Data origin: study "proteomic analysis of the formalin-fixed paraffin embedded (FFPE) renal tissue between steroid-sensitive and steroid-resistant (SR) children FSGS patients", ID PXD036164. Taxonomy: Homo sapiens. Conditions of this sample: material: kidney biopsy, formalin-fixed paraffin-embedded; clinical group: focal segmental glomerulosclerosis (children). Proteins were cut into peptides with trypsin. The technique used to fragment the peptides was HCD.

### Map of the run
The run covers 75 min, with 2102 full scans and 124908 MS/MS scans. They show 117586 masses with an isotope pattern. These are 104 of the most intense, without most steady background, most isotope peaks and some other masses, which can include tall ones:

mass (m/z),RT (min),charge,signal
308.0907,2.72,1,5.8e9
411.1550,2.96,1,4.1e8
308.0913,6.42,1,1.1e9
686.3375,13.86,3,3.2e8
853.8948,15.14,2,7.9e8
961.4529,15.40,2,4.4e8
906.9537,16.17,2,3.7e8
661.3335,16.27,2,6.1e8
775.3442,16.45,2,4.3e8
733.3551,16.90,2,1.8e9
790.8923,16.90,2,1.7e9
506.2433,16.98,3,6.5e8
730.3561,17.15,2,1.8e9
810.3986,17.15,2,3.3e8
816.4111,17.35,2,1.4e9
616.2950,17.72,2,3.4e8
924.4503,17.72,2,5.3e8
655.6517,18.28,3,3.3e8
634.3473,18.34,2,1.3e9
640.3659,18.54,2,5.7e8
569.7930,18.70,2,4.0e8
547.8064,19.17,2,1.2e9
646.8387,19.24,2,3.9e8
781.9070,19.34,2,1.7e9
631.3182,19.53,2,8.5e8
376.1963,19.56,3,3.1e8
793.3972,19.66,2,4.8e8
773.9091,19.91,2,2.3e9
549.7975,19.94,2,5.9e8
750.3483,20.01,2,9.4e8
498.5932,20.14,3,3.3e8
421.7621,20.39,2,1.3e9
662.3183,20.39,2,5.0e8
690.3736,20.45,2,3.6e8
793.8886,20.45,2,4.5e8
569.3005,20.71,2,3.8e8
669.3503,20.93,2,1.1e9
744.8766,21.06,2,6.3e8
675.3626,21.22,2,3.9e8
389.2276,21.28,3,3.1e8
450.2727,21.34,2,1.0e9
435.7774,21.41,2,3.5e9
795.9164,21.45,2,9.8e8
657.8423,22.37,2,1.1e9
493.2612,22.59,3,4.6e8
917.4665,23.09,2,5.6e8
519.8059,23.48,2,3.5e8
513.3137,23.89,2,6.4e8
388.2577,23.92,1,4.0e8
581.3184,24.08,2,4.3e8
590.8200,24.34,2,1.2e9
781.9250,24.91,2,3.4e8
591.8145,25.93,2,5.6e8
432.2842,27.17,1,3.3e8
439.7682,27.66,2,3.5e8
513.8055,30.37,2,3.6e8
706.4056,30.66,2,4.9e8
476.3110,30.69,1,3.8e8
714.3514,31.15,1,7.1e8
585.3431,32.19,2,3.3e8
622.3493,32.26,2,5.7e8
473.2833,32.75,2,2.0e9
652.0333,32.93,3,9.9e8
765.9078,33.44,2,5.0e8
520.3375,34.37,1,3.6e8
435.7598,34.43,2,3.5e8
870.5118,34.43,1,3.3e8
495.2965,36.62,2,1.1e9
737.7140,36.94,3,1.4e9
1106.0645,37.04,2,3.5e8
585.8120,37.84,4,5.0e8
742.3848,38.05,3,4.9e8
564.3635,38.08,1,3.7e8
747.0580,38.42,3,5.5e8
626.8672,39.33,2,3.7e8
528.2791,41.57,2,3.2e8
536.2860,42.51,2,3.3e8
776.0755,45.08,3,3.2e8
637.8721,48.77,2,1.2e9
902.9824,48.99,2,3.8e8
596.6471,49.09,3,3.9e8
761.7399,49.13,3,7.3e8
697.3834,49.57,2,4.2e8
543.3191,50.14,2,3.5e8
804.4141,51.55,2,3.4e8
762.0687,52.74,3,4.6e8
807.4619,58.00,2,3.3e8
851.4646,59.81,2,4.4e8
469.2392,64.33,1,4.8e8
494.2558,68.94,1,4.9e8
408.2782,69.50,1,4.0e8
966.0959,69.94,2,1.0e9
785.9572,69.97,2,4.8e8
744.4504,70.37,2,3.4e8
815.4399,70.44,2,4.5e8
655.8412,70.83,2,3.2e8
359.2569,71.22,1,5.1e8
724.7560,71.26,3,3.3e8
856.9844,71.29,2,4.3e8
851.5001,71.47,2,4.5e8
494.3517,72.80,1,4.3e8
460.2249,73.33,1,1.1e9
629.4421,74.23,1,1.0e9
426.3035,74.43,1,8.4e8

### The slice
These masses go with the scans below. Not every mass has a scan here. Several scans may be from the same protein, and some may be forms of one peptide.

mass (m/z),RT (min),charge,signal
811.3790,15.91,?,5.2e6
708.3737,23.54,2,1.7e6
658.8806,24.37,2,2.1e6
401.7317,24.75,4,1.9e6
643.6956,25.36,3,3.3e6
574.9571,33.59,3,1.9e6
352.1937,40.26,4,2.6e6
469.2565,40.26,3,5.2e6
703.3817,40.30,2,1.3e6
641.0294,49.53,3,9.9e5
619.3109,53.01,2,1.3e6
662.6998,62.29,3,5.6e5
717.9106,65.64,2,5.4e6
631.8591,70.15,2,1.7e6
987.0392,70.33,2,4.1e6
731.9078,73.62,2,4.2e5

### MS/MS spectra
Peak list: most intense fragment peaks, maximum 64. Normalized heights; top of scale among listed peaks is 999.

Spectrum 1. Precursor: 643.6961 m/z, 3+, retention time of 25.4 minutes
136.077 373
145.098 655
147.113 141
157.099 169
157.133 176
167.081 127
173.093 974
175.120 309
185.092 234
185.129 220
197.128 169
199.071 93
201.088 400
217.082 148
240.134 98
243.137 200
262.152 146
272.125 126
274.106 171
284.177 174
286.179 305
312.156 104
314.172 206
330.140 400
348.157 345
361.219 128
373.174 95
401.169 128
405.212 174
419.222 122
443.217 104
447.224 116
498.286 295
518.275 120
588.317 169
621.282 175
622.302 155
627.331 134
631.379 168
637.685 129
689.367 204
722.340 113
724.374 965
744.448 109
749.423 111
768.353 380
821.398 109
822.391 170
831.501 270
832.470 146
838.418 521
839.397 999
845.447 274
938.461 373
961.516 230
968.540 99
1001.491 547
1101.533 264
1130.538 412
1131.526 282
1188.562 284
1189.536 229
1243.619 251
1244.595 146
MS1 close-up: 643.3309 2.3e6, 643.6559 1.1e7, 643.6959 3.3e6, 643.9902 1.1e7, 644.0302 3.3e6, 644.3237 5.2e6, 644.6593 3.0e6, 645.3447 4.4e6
Putative peptide: K[Methyl]HLEINPDHSIIETLR
P(correct): 20%
Competing matches: KHLE[Methyl]INPDHSIIETLR (15%)
Positional isomers that this scan does not fully resolve.
Protein: Heat shock protein HSP 90-alpha (HSP90AA1, P07900), if the peptide is right
Ion assignments (best match):
136.077 373 unassigned
145.098 655 unassigned
147.113 141 unassigned
157.099 169 unassigned
157.133 176 unassigned
167.081 127 unassigned
173.093 974 unassigned
175.120 309 y1
185.092 234 unassigned
185.129 220 unassigned
197.128 169 unassigned
199.071 93 unassigned
201.088 400 unassigned
217.082 148 unassigned
240.134 98 unassigned
243.137 200 unassigned
262.152 146 unassigned
272.125 126 unassigned
274.106 171 unassigned
284.177 174 unassigned
286.179 305 unassigned
312.156 104 unassigned
314.172 206 unassigned
330.140 400 unassigned
348.157 345 unassigned
361.219 128 unassigned
373.174 95 unassigned
401.169 128 unassigned
405.212 174 unassigned
419.222 122 unassigned
443.217 104 unassigned
447.224 116 unassigned
498.286 295 unassigned
518.275 120 unassigned
588.317 169 unassigned
621.282 175 unassigned
622.302 155 unassigned
627.331 134 unassigned
631.379 168 y5
637.685 129 p-H2O+++
689.367 204 unassigned
722.340 113 unassigned
724.374 965 unassigned
744.448 109 y6
749.423 111 b6
768.353 380 unassigned
821.398 109 unassigned
822.391 170 unassigned
831.501 270 y7
832.470 146 unassigned
838.418 521 unassigned
839.397 999 unassigned
845.447 274 unassigned
938.461 373 unassigned
961.516 230 b8
968.540 99 y8
1001.491 547 unassigned
1101.533 264 unassigned
1130.538 412 unassigned
1131.526 282 unassigned
1188.562 284 unassigned
1189.536 229 unassigned
1243.619 251 unassigned
1244.595 146 unassigned

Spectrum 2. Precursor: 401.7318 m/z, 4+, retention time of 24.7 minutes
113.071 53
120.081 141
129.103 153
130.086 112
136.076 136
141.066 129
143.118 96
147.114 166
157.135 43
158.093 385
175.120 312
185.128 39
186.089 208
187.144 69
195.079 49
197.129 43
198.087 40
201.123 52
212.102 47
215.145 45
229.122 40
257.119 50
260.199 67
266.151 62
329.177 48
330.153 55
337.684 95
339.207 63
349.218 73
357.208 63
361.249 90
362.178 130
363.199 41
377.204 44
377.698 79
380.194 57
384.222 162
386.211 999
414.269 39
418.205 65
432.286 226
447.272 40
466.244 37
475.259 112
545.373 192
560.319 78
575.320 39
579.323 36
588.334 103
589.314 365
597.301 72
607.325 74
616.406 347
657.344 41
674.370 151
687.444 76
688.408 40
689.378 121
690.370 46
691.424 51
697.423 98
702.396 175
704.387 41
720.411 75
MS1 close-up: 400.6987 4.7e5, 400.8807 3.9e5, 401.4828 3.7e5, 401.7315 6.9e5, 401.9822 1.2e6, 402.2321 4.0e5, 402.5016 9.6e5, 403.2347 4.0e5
Putative peptide: ELHINLIPNK[Methyl]QDR
P(correct): 90%
Protein: Heat shock protein HSP 90-alpha (HSP90AA1, P07900)
Ion assignments:
113.071 53 unassigned
120.081 141 unassigned
129.103 153 unassigned
130.086 112 unassigned
136.076 136 unassigned
141.066 129 unassigned
143.118 96 unassigned
147.114 166 unassigned
157.135 43 unassigned
158.093 385 y1-NH3
175.120 312 y1
185.128 39 unassigned
186.089 208 unassigned
187.144 69 unassigned
195.079 49 unassigned
197.129 43 unassigned
198.087 40 unassigned
201.123 52 unassigned
212.102 47 PN internal
215.145 45 unassigned
229.122 40 unassigned
257.119 50 unassigned
260.199 67 unassigned
266.151 62 unassigned
329.177 48 y5-NH3++
330.153 55 unassigned
337.684 95 y5++
339.207 63 unassigned
349.218 73 unassigned
357.208 63 unassigned
361.249 90 unassigned
362.178 130 b3-H2O
363.199 41 unassigned
377.204 44 y6-H2O++
377.698 79 y6-NH3++
380.194 57 b3
384.222 162 unassigned
386.211 999 y6++
414.269 39 unassigned
418.205 65 y3
432.286 226 unassigned
447.272 40 unassigned
466.244 37 unassigned
475.259 112 unassigned
545.373 192 unassigned
560.319 78 y4
575.320 39 unassigned
579.323 36 unassigned
588.334 103 unassigned
589.314 365 b5-H2O
597.301 72 PNK[Methyl]QD internal
607.325 74 b5
616.406 347 unassigned
657.344 41 y5-NH3
674.370 151 y5
687.444 76 unassigned
688.408 40 unassigned
689.378 121 unassigned
690.370 46 unassigned
691.424 51 unassigned
697.423 98 unassigned
702.396 175 b6-H2O
704.387 41 unassigned
720.411 75 b6

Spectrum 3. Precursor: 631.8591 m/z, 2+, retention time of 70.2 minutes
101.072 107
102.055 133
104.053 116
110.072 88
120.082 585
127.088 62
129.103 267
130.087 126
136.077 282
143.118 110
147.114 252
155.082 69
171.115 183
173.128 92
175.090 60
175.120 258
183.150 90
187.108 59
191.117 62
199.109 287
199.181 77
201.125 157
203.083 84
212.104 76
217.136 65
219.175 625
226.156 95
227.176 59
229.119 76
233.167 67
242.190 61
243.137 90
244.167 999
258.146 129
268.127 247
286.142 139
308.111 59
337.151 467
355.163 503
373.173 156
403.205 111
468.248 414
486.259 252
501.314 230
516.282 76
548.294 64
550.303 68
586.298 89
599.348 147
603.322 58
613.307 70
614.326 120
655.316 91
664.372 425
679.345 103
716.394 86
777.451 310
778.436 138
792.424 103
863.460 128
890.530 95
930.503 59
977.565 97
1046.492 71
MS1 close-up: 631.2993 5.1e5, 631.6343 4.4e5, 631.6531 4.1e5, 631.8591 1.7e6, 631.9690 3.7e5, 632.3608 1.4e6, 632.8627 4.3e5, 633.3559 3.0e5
Putative peptide: [Formyl]-GLSSLLYGSIPK
P(correct): 90%
Protein: Tricarboxylate transport protein, mitochondrial (SLC25A1, P53007)
Ion assignments:
101.072 107 unassigned
102.055 133 unassigned
104.053 116 unassigned
110.072 88 unassigned
120.082 585 unassigned
127.088 62 unassigned
129.103 267 y1-H2O
130.087 126 y1-NH3
136.077 282 imm. Y
143.118 110 unassigned
147.114 252 y1
155.082 69 unassigned
171.115 183 a2
173.128 92 LS-CO internal
175.090 60 unassigned
175.120 258 unassigned
183.150 90 unassigned
187.108 59 unassigned
191.117 62 unassigned
199.109 287 b2
199.181 77 LL-CO internal
201.125 157 LS internal
203.083 84 unassigned
212.104 76 unassigned
217.136 65 unassigned
219.175 625 unassigned
226.156 95 y2-H2O
227.176 59 LL internal
229.119 76 unassigned
233.167 67 unassigned
242.190 61 unassigned
243.137 90 unassigned
244.167 999 y2
258.146 129 a3
268.127 247 unassigned
286.142 139 b3
308.111 59 unassigned
337.151 467 unassigned
355.163 503 b4-H2O
373.173 156 b4
403.205 111 unassigned
468.248 414 b5-H2O
486.259 252 b5
501.314 230 unassigned
516.282 76 unassigned
548.294 64 unassigned
550.303 68 unassigned
586.298 89 unassigned
599.348 147 b6
603.322 58 unassigned
613.307 70 unassigned
614.326 120 unassigned
655.316 91 unassigned
664.372 425 y6
679.345 103 unassigned
716.394 86 unassigned
777.451 310 y7
778.436 138 unassigned
792.424 103 unassigned
863.460 128 unassigned
890.530 95 unassigned
930.503 59 unassigned
977.565 97 y9
1046.492 71 unassigned

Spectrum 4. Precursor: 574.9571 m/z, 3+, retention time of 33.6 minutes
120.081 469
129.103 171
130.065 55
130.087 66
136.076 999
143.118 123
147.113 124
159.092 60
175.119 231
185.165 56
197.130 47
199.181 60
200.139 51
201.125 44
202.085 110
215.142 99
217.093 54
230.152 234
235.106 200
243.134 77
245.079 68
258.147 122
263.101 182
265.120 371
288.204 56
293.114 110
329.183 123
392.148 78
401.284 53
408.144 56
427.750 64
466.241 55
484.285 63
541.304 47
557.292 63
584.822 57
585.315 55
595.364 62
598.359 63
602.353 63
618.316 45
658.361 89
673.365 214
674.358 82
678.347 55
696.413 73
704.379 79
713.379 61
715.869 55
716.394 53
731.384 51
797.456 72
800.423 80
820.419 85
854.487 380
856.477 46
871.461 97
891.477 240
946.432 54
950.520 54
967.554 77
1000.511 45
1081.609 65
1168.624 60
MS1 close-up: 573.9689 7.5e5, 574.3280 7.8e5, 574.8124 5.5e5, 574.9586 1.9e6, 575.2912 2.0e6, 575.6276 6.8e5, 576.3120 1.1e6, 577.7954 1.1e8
Putative peptide: YEDFSNLGTTH[Carbamidomethyl]LLR
P(correct): 90%
Protein: Cytochrome b-c1 complex subunit 2, mitochondrial (UQCRC2, P22695)
Ion assignments:
120.081 469 imm. F
129.103 171 unassigned
130.065 55 unassigned
130.087 66 unassigned
136.076 999 imm. Y
143.118 123 unassigned
147.113 124 unassigned
159.092 60 unassigned
175.119 231 y1
185.165 56 unassigned
197.130 47 unassigned
199.181 60 unassigned
200.139 51 unassigned
201.125 44 unassigned
202.085 110 unassigned
215.142 99 unassigned
217.093 54 unassigned
230.152 234 unassigned
235.106 200 FS internal
243.134 77 unassigned
245.079 68 unassigned
258.147 122 unassigned
263.101 182 DF internal
265.120 371 a2
288.204 56 y2
293.114 110 b2
329.183 123 unassigned
392.148 78 unassigned
401.284 53 y3
408.144 56 b3
427.750 64 y7++
466.241 55 unassigned
484.285 63 y8++
541.304 47 y9++
557.292 63 unassigned
584.822 57 y10++
585.315 55 unassigned
595.364 62 y4
598.359 63 unassigned
602.353 63 unassigned
618.316 45 unassigned
658.361 89 y11++
673.365 214 unassigned
674.358 82 unassigned
678.347 55 unassigned
696.413 73 y5
704.379 79 unassigned
713.379 61 unassigned
715.869 55 y12++
716.394 53 unassigned
731.384 51 unassigned
797.456 72 y6
800.423 80 unassigned
820.419 85 unassigned
854.487 380 y7
856.477 46 unassigned
871.461 97 unassigned
891.477 240 unassigned
946.432 54 unassigned
950.520 54 unassigned
967.554 77 y8
1000.511 45 unassigned
1081.609 65 y9
1168.624 60 y10

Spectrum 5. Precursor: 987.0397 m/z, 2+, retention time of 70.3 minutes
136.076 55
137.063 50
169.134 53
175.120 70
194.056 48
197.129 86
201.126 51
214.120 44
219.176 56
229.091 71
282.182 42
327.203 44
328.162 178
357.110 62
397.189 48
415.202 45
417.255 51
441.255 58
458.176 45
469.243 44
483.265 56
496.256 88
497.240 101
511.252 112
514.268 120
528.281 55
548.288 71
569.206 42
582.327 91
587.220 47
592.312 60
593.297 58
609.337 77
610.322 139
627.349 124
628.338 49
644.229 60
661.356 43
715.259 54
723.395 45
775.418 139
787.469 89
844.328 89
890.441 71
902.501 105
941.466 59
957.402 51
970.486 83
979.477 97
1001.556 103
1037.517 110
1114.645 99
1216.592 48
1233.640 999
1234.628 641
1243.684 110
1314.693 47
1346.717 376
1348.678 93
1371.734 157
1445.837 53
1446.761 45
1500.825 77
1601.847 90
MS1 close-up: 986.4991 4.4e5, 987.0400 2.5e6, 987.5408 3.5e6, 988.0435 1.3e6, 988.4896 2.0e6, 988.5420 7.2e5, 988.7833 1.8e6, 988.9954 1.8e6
Putative peptide: unidentified

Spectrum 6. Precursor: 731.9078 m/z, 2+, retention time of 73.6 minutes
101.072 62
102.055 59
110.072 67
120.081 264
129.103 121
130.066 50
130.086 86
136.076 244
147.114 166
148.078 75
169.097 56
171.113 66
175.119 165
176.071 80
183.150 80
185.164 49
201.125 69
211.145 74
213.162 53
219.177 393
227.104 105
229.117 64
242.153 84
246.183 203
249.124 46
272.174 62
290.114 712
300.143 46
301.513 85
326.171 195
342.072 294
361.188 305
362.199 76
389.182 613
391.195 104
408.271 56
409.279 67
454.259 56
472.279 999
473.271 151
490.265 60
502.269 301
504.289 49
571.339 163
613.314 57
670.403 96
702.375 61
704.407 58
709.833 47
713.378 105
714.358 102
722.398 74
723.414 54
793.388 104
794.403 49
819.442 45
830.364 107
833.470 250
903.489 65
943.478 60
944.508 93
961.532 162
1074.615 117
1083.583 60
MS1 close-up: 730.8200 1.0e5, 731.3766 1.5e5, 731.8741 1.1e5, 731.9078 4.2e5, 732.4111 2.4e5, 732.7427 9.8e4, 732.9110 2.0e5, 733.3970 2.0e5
Putative peptide: [Formyl]-FNVLQYVVPEVK
P(correct): 90%
Protein: Eukaryotic translation initiation factor 3 subunit A (EIF3A, Q14152)
Ion assignments:
101.072 62 imm. Q
102.055 59 imm. E
110.072 67 unassigned
120.081 264 imm. F
129.103 121 y1-H2O
130.066 50 unassigned
130.086 86 y1-NH3
136.076 244 imm. Y
147.114 166 y1
148.078 75 a1
169.097 56 unassigned
171.113 66 unassigned
175.119 165 unassigned
176.071 80 b1
183.150 80 unassigned
185.164 49 VL-CO internal
201.125 69 EV-CO internal
211.145 74 unassigned
213.162 53 VL internal
219.177 393 unassigned
227.104 105 PE internal
229.117 64 EV internal
242.153 84 unassigned
246.183 203 y2
249.124 46 unassigned
272.174 62 unassigned
290.114 712 b2
300.143 46 unassigned
301.513 85 unassigned
326.171 195 VPE internal
342.072 294 unassigned
361.188 305 a3
362.199 76 unassigned
389.182 613 b3
391.195 104 QYV internal
408.271 56 unassigned
409.279 67 unassigned
454.259 56 y4-H2O
472.279 999 y4
473.271 151 unassigned
490.265 60 QYVV internal
502.269 301 b4
504.289 49 unassigned
571.339 163 y5
613.314 57 unassigned
670.403 96 y6
702.375 61 unassigned
704.407 58 unassigned
709.833 47 unassigned
713.378 105 unassigned
714.358 102 unassigned
722.398 74 unassigned
723.414 54 unassigned
793.388 104 b6
794.403 49 unassigned
819.442 45 unassigned
830.364 107 unassigned
833.470 250 y7
903.489 65 unassigned
943.478 60 unassigned
944.508 93 y8-NH3
961.532 162 y8
1074.615 117 y9
1083.583 60 unassigned

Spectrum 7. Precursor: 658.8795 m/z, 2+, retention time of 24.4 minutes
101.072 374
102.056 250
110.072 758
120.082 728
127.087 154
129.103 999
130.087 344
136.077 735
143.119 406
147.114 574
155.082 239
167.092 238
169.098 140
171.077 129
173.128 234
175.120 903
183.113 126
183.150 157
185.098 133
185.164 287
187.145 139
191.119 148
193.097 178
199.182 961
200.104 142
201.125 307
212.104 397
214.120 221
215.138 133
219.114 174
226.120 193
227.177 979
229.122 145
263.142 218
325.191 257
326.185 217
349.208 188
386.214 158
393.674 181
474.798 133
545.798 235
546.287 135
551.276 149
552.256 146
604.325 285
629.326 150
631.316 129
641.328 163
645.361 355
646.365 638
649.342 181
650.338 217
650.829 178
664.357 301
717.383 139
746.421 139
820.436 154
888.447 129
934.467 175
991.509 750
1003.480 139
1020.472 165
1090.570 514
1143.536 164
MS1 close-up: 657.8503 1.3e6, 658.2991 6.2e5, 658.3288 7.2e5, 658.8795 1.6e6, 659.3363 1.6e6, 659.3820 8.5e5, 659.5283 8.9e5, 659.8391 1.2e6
Putative peptide: LLVGNK[Formyl]SDLTTK
P(correct): 90%
Protein: Ras-related protein Rab-1B (RAB1B, Q9H0U4) (or a close relative)
Ion assignments:
101.072 374 unassigned
102.056 250 unassigned
110.072 758 unassigned
120.082 728 unassigned
127.087 154 unassigned
129.103 999 y1-H2O
130.087 344 y1-NH3
136.077 735 unassigned
143.119 406 unassigned
147.114 574 y1
155.082 239 unassigned
167.092 238 unassigned
169.098 140 unassigned
171.077 129 unassigned
173.128 234 unassigned
175.120 903 unassigned
183.113 126 unassigned
183.150 157 unassigned
185.098 133 unassigned
185.164 287 unassigned
187.145 139 unassigned
191.119 148 unassigned
193.097 178 unassigned
199.182 961 a2
200.104 142 unassigned
201.125 307 unassigned
212.104 397 unassigned
214.120 221 unassigned
215.138 133 unassigned
219.114 174 unassigned
226.120 193 unassigned
227.177 979 b2
229.122 145 unassigned
263.142 218 unassigned
325.191 257 unassigned
326.185 217 unassigned
349.208 188 y3
386.214 158 unassigned
393.674 181 unassigned
474.798 133 unassigned
545.798 235 y10++
546.287 135 unassigned
551.276 149 unassigned
552.256 146 unassigned
604.325 285 unassigned
629.326 150 unassigned
631.316 129 unassigned
641.328 163 unassigned
645.361 355 unassigned
646.365 638 unassigned
649.342 181 unassigned
650.338 217 unassigned
650.829 178 unassigned
664.357 301 y6
717.383 139 unassigned
746.421 139 unassigned
820.436 154 y7
888.447 129 unassigned
934.467 175 y8
991.509 750 y9
1003.480 139 unassigned
1020.472 165 unassigned
1090.570 514 y10
1143.536 164 unassigned

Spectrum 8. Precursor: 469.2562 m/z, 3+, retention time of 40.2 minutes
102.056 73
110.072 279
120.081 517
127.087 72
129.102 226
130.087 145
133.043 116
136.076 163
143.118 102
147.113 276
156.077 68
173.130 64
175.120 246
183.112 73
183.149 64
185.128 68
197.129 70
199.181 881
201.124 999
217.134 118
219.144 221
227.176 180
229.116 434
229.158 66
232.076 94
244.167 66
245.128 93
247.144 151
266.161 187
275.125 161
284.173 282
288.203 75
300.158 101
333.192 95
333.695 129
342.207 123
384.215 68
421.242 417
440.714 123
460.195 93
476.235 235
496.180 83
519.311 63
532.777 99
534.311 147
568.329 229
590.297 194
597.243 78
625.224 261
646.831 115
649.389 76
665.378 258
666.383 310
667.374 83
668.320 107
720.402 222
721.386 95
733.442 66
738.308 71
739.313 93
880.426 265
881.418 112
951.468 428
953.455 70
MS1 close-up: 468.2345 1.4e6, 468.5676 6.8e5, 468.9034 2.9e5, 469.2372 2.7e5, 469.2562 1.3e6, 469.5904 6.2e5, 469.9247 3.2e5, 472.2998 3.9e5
Putative peptide: LLDIAC[Carbamidomethyl]WIHHK
P(correct): 99%
Protein: Cathepsin D (CTSD, P07339)
Ion assignments:
102.056 73 unassigned
110.072 279 imm. H
120.081 517 unassigned
127.087 72 unassigned
129.102 226 y1-H2O
130.087 145 y1-NH3
133.043 116 imm. C(cam)
136.076 163 unassigned
143.118 102 unassigned
147.113 276 y1
156.077 68 unassigned
173.130 64 unassigned
175.120 246 unassigned
183.112 73 unassigned
183.149 64 unassigned
185.128 68 unassigned
197.129 70 unassigned
199.181 881 a2
201.124 999 unassigned
217.134 118 unassigned
219.144 221 unassigned
227.176 180 b2
229.116 434 unassigned
229.158 66 unassigned
232.076 94 unassigned
244.167 66 unassigned
245.128 93 unassigned
247.144 151 unassigned
266.161 187 y2-H2O
275.125 161 unassigned
284.173 282 y2
288.203 75 unassigned
300.158 101 DIA internal
333.192 95 unassigned
333.695 129 unassigned
342.207 123 b3
384.215 68 unassigned
421.242 417 unassigned
440.714 123 y6++
460.195 93 unassigned
476.235 235 y7++
496.180 83 unassigned
519.311 63 unassigned
532.777 99 y8++
534.311 147 y4
568.329 229 unassigned
590.297 194 y9++
597.243 78 unassigned
625.224 261 unassigned
646.831 115 y10++
649.389 76 unassigned
665.378 258 unassigned
666.383 310 unassigned
667.374 83 unassigned
668.320 107 unassigned
720.402 222 y5
721.386 95 unassigned
733.442 66 unassigned
738.308 71 unassigned
739.313 93 unassigned
880.426 265 y6
881.418 112 unassigned
951.468 428 y7
953.455 70 unassigned
Likely interfering peptide: ADHGDELPFVFR, 3+, precursor 468.23. Ions: 175.120 is y1, 496.180 is b5, 568.329 is y4, 625.224 is b6, 665.378 is y5, 738.308 is b7

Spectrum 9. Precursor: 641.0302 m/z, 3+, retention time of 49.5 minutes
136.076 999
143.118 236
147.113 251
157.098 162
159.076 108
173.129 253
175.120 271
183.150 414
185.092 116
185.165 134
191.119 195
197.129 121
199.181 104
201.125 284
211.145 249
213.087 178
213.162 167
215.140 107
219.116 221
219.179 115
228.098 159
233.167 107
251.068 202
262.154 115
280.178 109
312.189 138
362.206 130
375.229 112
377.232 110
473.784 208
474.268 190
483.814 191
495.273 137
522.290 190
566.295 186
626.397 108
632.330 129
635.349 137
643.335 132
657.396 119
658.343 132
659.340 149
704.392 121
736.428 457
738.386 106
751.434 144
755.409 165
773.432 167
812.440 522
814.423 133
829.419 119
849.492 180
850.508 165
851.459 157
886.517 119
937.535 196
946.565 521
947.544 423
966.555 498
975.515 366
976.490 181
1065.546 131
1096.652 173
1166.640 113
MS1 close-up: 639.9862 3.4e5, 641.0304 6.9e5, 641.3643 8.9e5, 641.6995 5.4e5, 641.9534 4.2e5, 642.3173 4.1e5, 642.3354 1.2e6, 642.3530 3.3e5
Putative peptide: K[Methyl]HSQFIGYPITLFVEK
P(correct): 90%
Protein: Heat shock protein HSP 90-alpha (HSP90AA1, P07900) (or a close relative)
Ion assignments:
136.076 999 imm. Y
143.118 236 unassigned
147.113 251 y1
157.098 162 unassigned
159.076 108 unassigned
173.129 253 unassigned
175.120 271 unassigned
183.150 414 unassigned
185.092 116 unassigned
185.165 134 unassigned
191.119 195 unassigned
197.129 121 unassigned
199.181 104 unassigned
201.125 284 unassigned
211.145 249 unassigned
213.087 178 unassigned
213.162 167 unassigned
215.140 107 unassigned
219.116 221 unassigned
219.179 115 unassigned
228.098 159 unassigned
233.167 107 unassigned
251.068 202 unassigned
262.154 115 unassigned
280.178 109 b2
312.189 138 unassigned
362.206 130 TLF internal
375.229 112 y3
377.232 110 unassigned
473.784 208 y8++
474.268 190 unassigned
483.814 191 unassigned
495.273 137 b4
522.290 190 y4
566.295 186 unassigned
626.397 108 unassigned
632.330 129 unassigned
635.349 137 p-NH3+++
643.335 132 unassigned
657.396 119 unassigned
658.343 132 unassigned
659.340 149 unassigned
704.392 121 unassigned
736.428 457 y6
738.386 106 b6-NH3
751.434 144 unassigned
755.409 165 b6
773.432 167 unassigned
812.440 522 b7
814.423 133 unassigned
829.419 119 unassigned
849.492 180 y7
850.508 165 unassigned
851.459 157 unassigned
886.517 119 unassigned
937.535 196 unassigned
946.565 521 y8
947.544 423 unassigned
966.555 498 unassigned
975.515 366 b8
976.490 181 unassigned
1065.546 131 unassigned
1096.652 173 unassigned
1166.640 113 y10

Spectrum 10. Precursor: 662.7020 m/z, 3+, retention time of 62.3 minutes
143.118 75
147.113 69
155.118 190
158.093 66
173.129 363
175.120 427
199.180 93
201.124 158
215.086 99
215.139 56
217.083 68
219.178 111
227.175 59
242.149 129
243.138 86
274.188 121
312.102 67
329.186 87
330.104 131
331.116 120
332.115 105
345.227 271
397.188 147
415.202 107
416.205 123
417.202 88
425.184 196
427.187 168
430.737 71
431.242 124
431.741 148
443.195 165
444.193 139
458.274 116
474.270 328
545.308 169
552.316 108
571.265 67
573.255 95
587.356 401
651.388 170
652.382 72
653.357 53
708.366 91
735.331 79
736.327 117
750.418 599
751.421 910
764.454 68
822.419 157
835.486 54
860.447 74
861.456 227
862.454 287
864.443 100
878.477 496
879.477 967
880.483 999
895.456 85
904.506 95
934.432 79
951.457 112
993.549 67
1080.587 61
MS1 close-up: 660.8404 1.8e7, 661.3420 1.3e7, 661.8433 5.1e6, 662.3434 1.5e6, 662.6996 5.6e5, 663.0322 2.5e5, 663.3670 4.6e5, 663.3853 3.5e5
Putative peptide: [Carbamidomethyl]-LPNGLVIASLENYSPVSR
P(correct): 35%
Protein: Cytochrome b-c1 complex subunit 2, mitochondrial (UQCRC2, P22695), if the peptide is right
Ion assignments:
143.118 75 a1
147.113 69 unassigned
155.118 190 unassigned
158.093 66 y1-NH3
173.129 363 unassigned
175.120 427 y1
199.180 93 unassigned
201.124 158 unassigned
215.086 99 unassigned
215.139 56 unassigned
217.083 68 unassigned
219.178 111 unassigned
227.175 59 unassigned
242.149 129 unassigned
243.138 86 unassigned
274.188 121 unassigned
312.102 67 unassigned
329.186 87 unassigned
330.104 131 unassigned
331.116 120 unassigned
332.115 105 unassigned
345.227 271 unassigned
397.188 147 unassigned
415.202 107 unassigned
416.205 123 unassigned
417.202 88 unassigned
425.184 196 unassigned
427.187 168 unassigned
430.737 71 unassigned
431.242 124 unassigned
431.741 148 unassigned
443.195 165 unassigned
444.193 139 unassigned
458.274 116 y4
474.270 328 unassigned
545.308 169 y5
552.316 108 b5
571.265 67 unassigned
573.255 95 unassigned
587.356 401 unassigned
651.388 170 b6
652.382 72 unassigned
653.357 53 unassigned
708.366 91 y6
735.331 79 unassigned
736.327 117 unassigned
750.418 599 unassigned
751.421 910 unassigned
764.454 68 b7
822.419 157 y7
835.486 54 unassigned
860.447 74 unassigned
861.456 227 unassigned
862.454 287 unassigned
864.443 100 unassigned
878.477 496 unassigned
879.477 967 unassigned
880.483 999 unassigned
895.456 85 unassigned
904.506 95 unassigned
934.432 79 y8-NH3
951.457 112 y8
993.549 67 unassigned
1080.587 61 unassigned

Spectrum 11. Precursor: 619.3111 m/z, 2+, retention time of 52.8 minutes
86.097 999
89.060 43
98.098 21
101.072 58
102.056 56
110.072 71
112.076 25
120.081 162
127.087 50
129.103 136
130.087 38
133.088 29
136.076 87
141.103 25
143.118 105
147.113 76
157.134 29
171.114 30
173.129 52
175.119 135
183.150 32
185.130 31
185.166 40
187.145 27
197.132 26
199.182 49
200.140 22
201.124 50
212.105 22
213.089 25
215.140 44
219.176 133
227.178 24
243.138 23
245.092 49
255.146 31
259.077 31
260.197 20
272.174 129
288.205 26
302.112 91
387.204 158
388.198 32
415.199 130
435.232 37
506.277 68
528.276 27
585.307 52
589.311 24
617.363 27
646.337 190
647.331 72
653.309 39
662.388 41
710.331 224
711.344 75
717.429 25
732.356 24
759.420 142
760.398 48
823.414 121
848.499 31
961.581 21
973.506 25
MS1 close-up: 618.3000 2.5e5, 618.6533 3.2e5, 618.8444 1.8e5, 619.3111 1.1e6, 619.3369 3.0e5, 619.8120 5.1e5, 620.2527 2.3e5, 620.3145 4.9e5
Putative peptide: FD[Dehydrated]GILGM[Oxidation]AYPR
P(correct): 90%
Protein: Cathepsin D (CTSD, P07339)
Ion assignments:
86.097 999 imm. L/I
89.060 43 unassigned
98.098 21 unassigned
101.072 58 unassigned
102.056 56 unassigned
110.072 71 unassigned
112.076 25 unassigned
120.081 162 imm. F
127.087 50 unassigned
129.103 136 unassigned
130.087 38 unassigned
133.088 29 unassigned
136.076 87 imm. Y
141.103 25 unassigned
143.118 105 GI-CO internal
147.113 76 unassigned
157.134 29 unassigned
171.114 30 GI internal
173.129 52 unassigned
175.119 135 y1
183.150 32 unassigned
185.130 31 unassigned
185.166 40 unassigned
187.145 27 unassigned
197.132 26 unassigned
199.182 49 unassigned
200.140 22 unassigned
201.124 50 unassigned
212.105 22 unassigned
213.089 25 unassigned
215.140 44 unassigned
219.176 133 unassigned
227.178 24 unassigned
243.138 23 unassigned
245.092 49 b2
255.146 31 y2-NH3
259.077 31 unassigned
260.197 20 unassigned
272.174 129 y2
288.205 26 unassigned
302.112 91 b3
387.204 158 a4
388.198 32 unassigned
415.199 130 b4
435.232 37 y3
506.277 68 y4
528.276 27 b5
585.307 52 b6
589.311 24 y5-CH4SO
617.363 27 unassigned
646.337 190 y6-CH4SO
647.331 72 unassigned
653.309 39 y5
662.388 41 unassigned
710.331 224 y6
711.344 75 unassigned
717.429 25 unassigned
732.356 24 unassigned
759.420 142 y7-CH4SO
760.398 48 unassigned
823.414 121 y7
848.499 31 unassigned
961.581 21 unassigned
973.506 25 unassigned

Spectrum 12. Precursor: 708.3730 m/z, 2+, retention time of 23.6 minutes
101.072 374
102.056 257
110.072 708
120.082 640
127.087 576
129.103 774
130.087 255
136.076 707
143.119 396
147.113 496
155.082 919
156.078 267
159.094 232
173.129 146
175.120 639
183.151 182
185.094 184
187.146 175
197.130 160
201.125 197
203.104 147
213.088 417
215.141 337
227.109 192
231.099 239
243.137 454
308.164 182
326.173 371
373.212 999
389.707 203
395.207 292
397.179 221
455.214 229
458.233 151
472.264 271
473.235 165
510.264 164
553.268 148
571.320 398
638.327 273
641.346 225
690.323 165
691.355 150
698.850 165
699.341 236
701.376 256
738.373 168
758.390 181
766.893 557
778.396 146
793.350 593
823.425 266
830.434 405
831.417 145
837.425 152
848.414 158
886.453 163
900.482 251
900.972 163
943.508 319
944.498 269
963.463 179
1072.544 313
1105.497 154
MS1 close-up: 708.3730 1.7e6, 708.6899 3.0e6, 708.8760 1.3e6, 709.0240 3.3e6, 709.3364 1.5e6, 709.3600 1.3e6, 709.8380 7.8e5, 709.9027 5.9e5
Putative peptide: ETIEIETQVPEK
P(correct): 99%
Protein: Sodium/glucose cotransporter 1 (SLC5A1, P13866)
Ion assignments:
101.072 374 imm. Q
102.056 257 a1
110.072 708 unassigned
120.082 640 unassigned
127.087 576 unassigned
129.103 774 y1-H2O
130.087 255 y1-NH3
136.076 707 unassigned
143.119 396 unassigned
147.113 496 y1
155.082 919 unassigned
156.078 267 unassigned
159.094 232 unassigned
173.129 146 unassigned
175.120 639 unassigned
183.151 182 unassigned
185.094 184 unassigned
187.146 175 unassigned
197.130 160 unassigned
201.125 197 unassigned
203.104 147 a2
213.088 417 b2-H2O
215.141 337 unassigned
227.109 192 unassigned
231.099 239 b2
243.137 454 unassigned
308.164 182 unassigned
326.173 371 b3-H2O
373.212 999 y3
389.707 203 unassigned
395.207 292 unassigned
397.179 221 unassigned
455.214 229 b4-H2O
458.233 151 unassigned
472.264 271 y8++
473.235 165 b4
510.264 164 unassigned
553.268 148 unassigned
571.320 398 unassigned
638.327 273 unassigned
641.346 225 unassigned
690.323 165 unassigned
691.355 150 unassigned
698.850 165 unassigned
699.341 236 unassigned
701.376 256 y6
738.373 168 unassigned
758.390 181 unassigned
766.893 557 unassigned
778.396 146 unassigned
793.350 593 unassigned
823.425 266 unassigned
830.434 405 y7
831.417 145 unassigned
837.425 152 unassigned
848.414 158 unassigned
886.453 163 unassigned
900.482 251 unassigned
900.972 163 unassigned
943.508 319 y8
944.498 269 unassigned
963.463 179 unassigned
1072.544 313 y9
1105.497 154 unassigned

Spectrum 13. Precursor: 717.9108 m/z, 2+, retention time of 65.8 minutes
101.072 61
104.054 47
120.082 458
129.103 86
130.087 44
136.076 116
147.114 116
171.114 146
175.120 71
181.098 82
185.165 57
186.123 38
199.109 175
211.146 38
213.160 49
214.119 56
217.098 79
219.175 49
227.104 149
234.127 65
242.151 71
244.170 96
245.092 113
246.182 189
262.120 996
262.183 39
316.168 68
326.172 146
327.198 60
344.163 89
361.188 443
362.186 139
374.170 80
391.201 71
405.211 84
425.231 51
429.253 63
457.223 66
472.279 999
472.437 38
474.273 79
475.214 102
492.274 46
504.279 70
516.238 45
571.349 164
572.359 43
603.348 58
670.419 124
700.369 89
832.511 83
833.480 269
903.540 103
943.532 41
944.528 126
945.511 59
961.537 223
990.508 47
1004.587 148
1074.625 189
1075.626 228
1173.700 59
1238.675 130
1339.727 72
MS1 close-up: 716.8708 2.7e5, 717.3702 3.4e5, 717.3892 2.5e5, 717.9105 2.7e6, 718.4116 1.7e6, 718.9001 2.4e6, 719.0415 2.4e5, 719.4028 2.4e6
Against scan 6, the neutral mass is about 27.99 Da lighter. Recurring here: that scan's y1, y2, y4, y5, y6, y7, y8 and y9. Shifted by that mass: that scan's b2 to 262.120, b3 to 361.188, b4 to 474.273.
Putative peptide: FNVLQYVVPEVK
P(correct): 99%
Protein: Eukaryotic translation initiation factor 3 subunit A (EIF3A, Q14152)
Ion assignments:
101.072 61 imm. Q
104.054 47 unassigned
120.082 458 imm. F
129.103 86 y1-H2O
130.087 44 y1-NH3
136.076 116 imm. Y
147.114 116 y1
171.114 146 unassigned
175.120 71 unassigned
181.098 82 unassigned
185.165 57 VL-CO internal
186.123 38 NV-CO internal
199.109 175 PE-CO internal
211.146 38 unassigned
213.160 49 VL internal
214.119 56 NV internal
217.098 79 unassigned
219.175 49 unassigned
227.104 149 PE internal
234.127 65 a2
242.151 71 LQ internal
244.170 96 unassigned
245.092 113 b2-NH3
246.182 189 y2
262.120 996 b2
262.183 39 unassigned
316.168 68 unassigned
326.172 146 VPE internal
327.198 60 y6-NH3++
344.163 89 b3-NH3
361.188 443 b3
362.186 139 unassigned
374.170 80 unassigned
391.201 71 QYV internal
405.211 84 unassigned
425.231 51 unassigned
429.253 63 unassigned
457.223 66 unassigned
472.279 999 y4
472.437 38 unassigned
474.273 79 b4
475.214 102 unassigned
492.274 46 unassigned
504.279 70 unassigned
516.238 45 unassigned
571.349 164 y5
572.359 43 unassigned
603.348 58 unassigned
670.419 124 y6
700.369 89 unassigned
832.511 83 unassigned
833.480 269 y7
903.540 103 unassigned
943.532 41 y8-H2O
944.528 126 unassigned
945.511 59 unassigned
961.537 223 y8
990.508 47 unassigned
1004.587 148 unassigned
1074.625 189 y9
1075.626 228 y9 M+1
1173.700 59 y10
1238.675 130 unassigned
1339.727 72 unassigned

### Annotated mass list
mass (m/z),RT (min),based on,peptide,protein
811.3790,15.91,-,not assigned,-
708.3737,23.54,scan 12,ETIEIETQVPEK,SLC5A1
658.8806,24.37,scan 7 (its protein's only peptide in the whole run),LLVGNK[Formyl]SDLTTK,RAB1B (or a close relative) (rests on one peptide)
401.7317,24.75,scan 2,ELHINLIPNK[Methyl]QDR,HSP90AA1
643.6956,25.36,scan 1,K[Methyl]HLEINPDHSIIETLR (only a guess),"HSP90AA1, if the peptide is right"
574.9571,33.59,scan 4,YEDFSNLGTTH[Carbamidomethyl]LLR,UQCRC2
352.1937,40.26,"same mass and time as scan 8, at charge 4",LLDIAC[Carbamidomethyl]WIHHK,CTSD
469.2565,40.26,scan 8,LLDIAC[Carbamidomethyl]WIHHK,CTSD
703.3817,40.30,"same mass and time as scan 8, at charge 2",LLDIAC[Carbamidomethyl]WIHHK,CTSD
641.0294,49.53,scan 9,K[Methyl]HSQFIGYPITLFVEK,HSP90AA1 (or a close relative)
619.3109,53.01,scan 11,FD[Dehydrated]GILGM[Oxidation]AYPR,CTSD
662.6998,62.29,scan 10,[Carbamidomethyl]-LPNGLVIASLENYSPVSR (only a guess),"UQCRC2, if the peptide is right"
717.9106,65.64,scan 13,FNVLQYVVPEVK,EIF3A
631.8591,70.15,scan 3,[Formyl]-GLSSLLYGSIPK,SLC25A1
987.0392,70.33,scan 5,not assigned,-
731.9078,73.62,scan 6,[Formyl]-FNVLQYVVPEVK,EIF3A

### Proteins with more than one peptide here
- Scans 2 and 9: 2 peptides of Heat shock protein HSP 90-alpha (HSP90AA1, P07900). These scans cover residues 75-87 and 209-224 of its 732 residues. 1 of the peptides could also come from a close relative. Scan 1 may belong here too.
- Scans 8 and 11: 2 peptides of Cathepsin D (CTSD, P07339). These scans cover residues 112-122 and 195-205 of its 412 residues.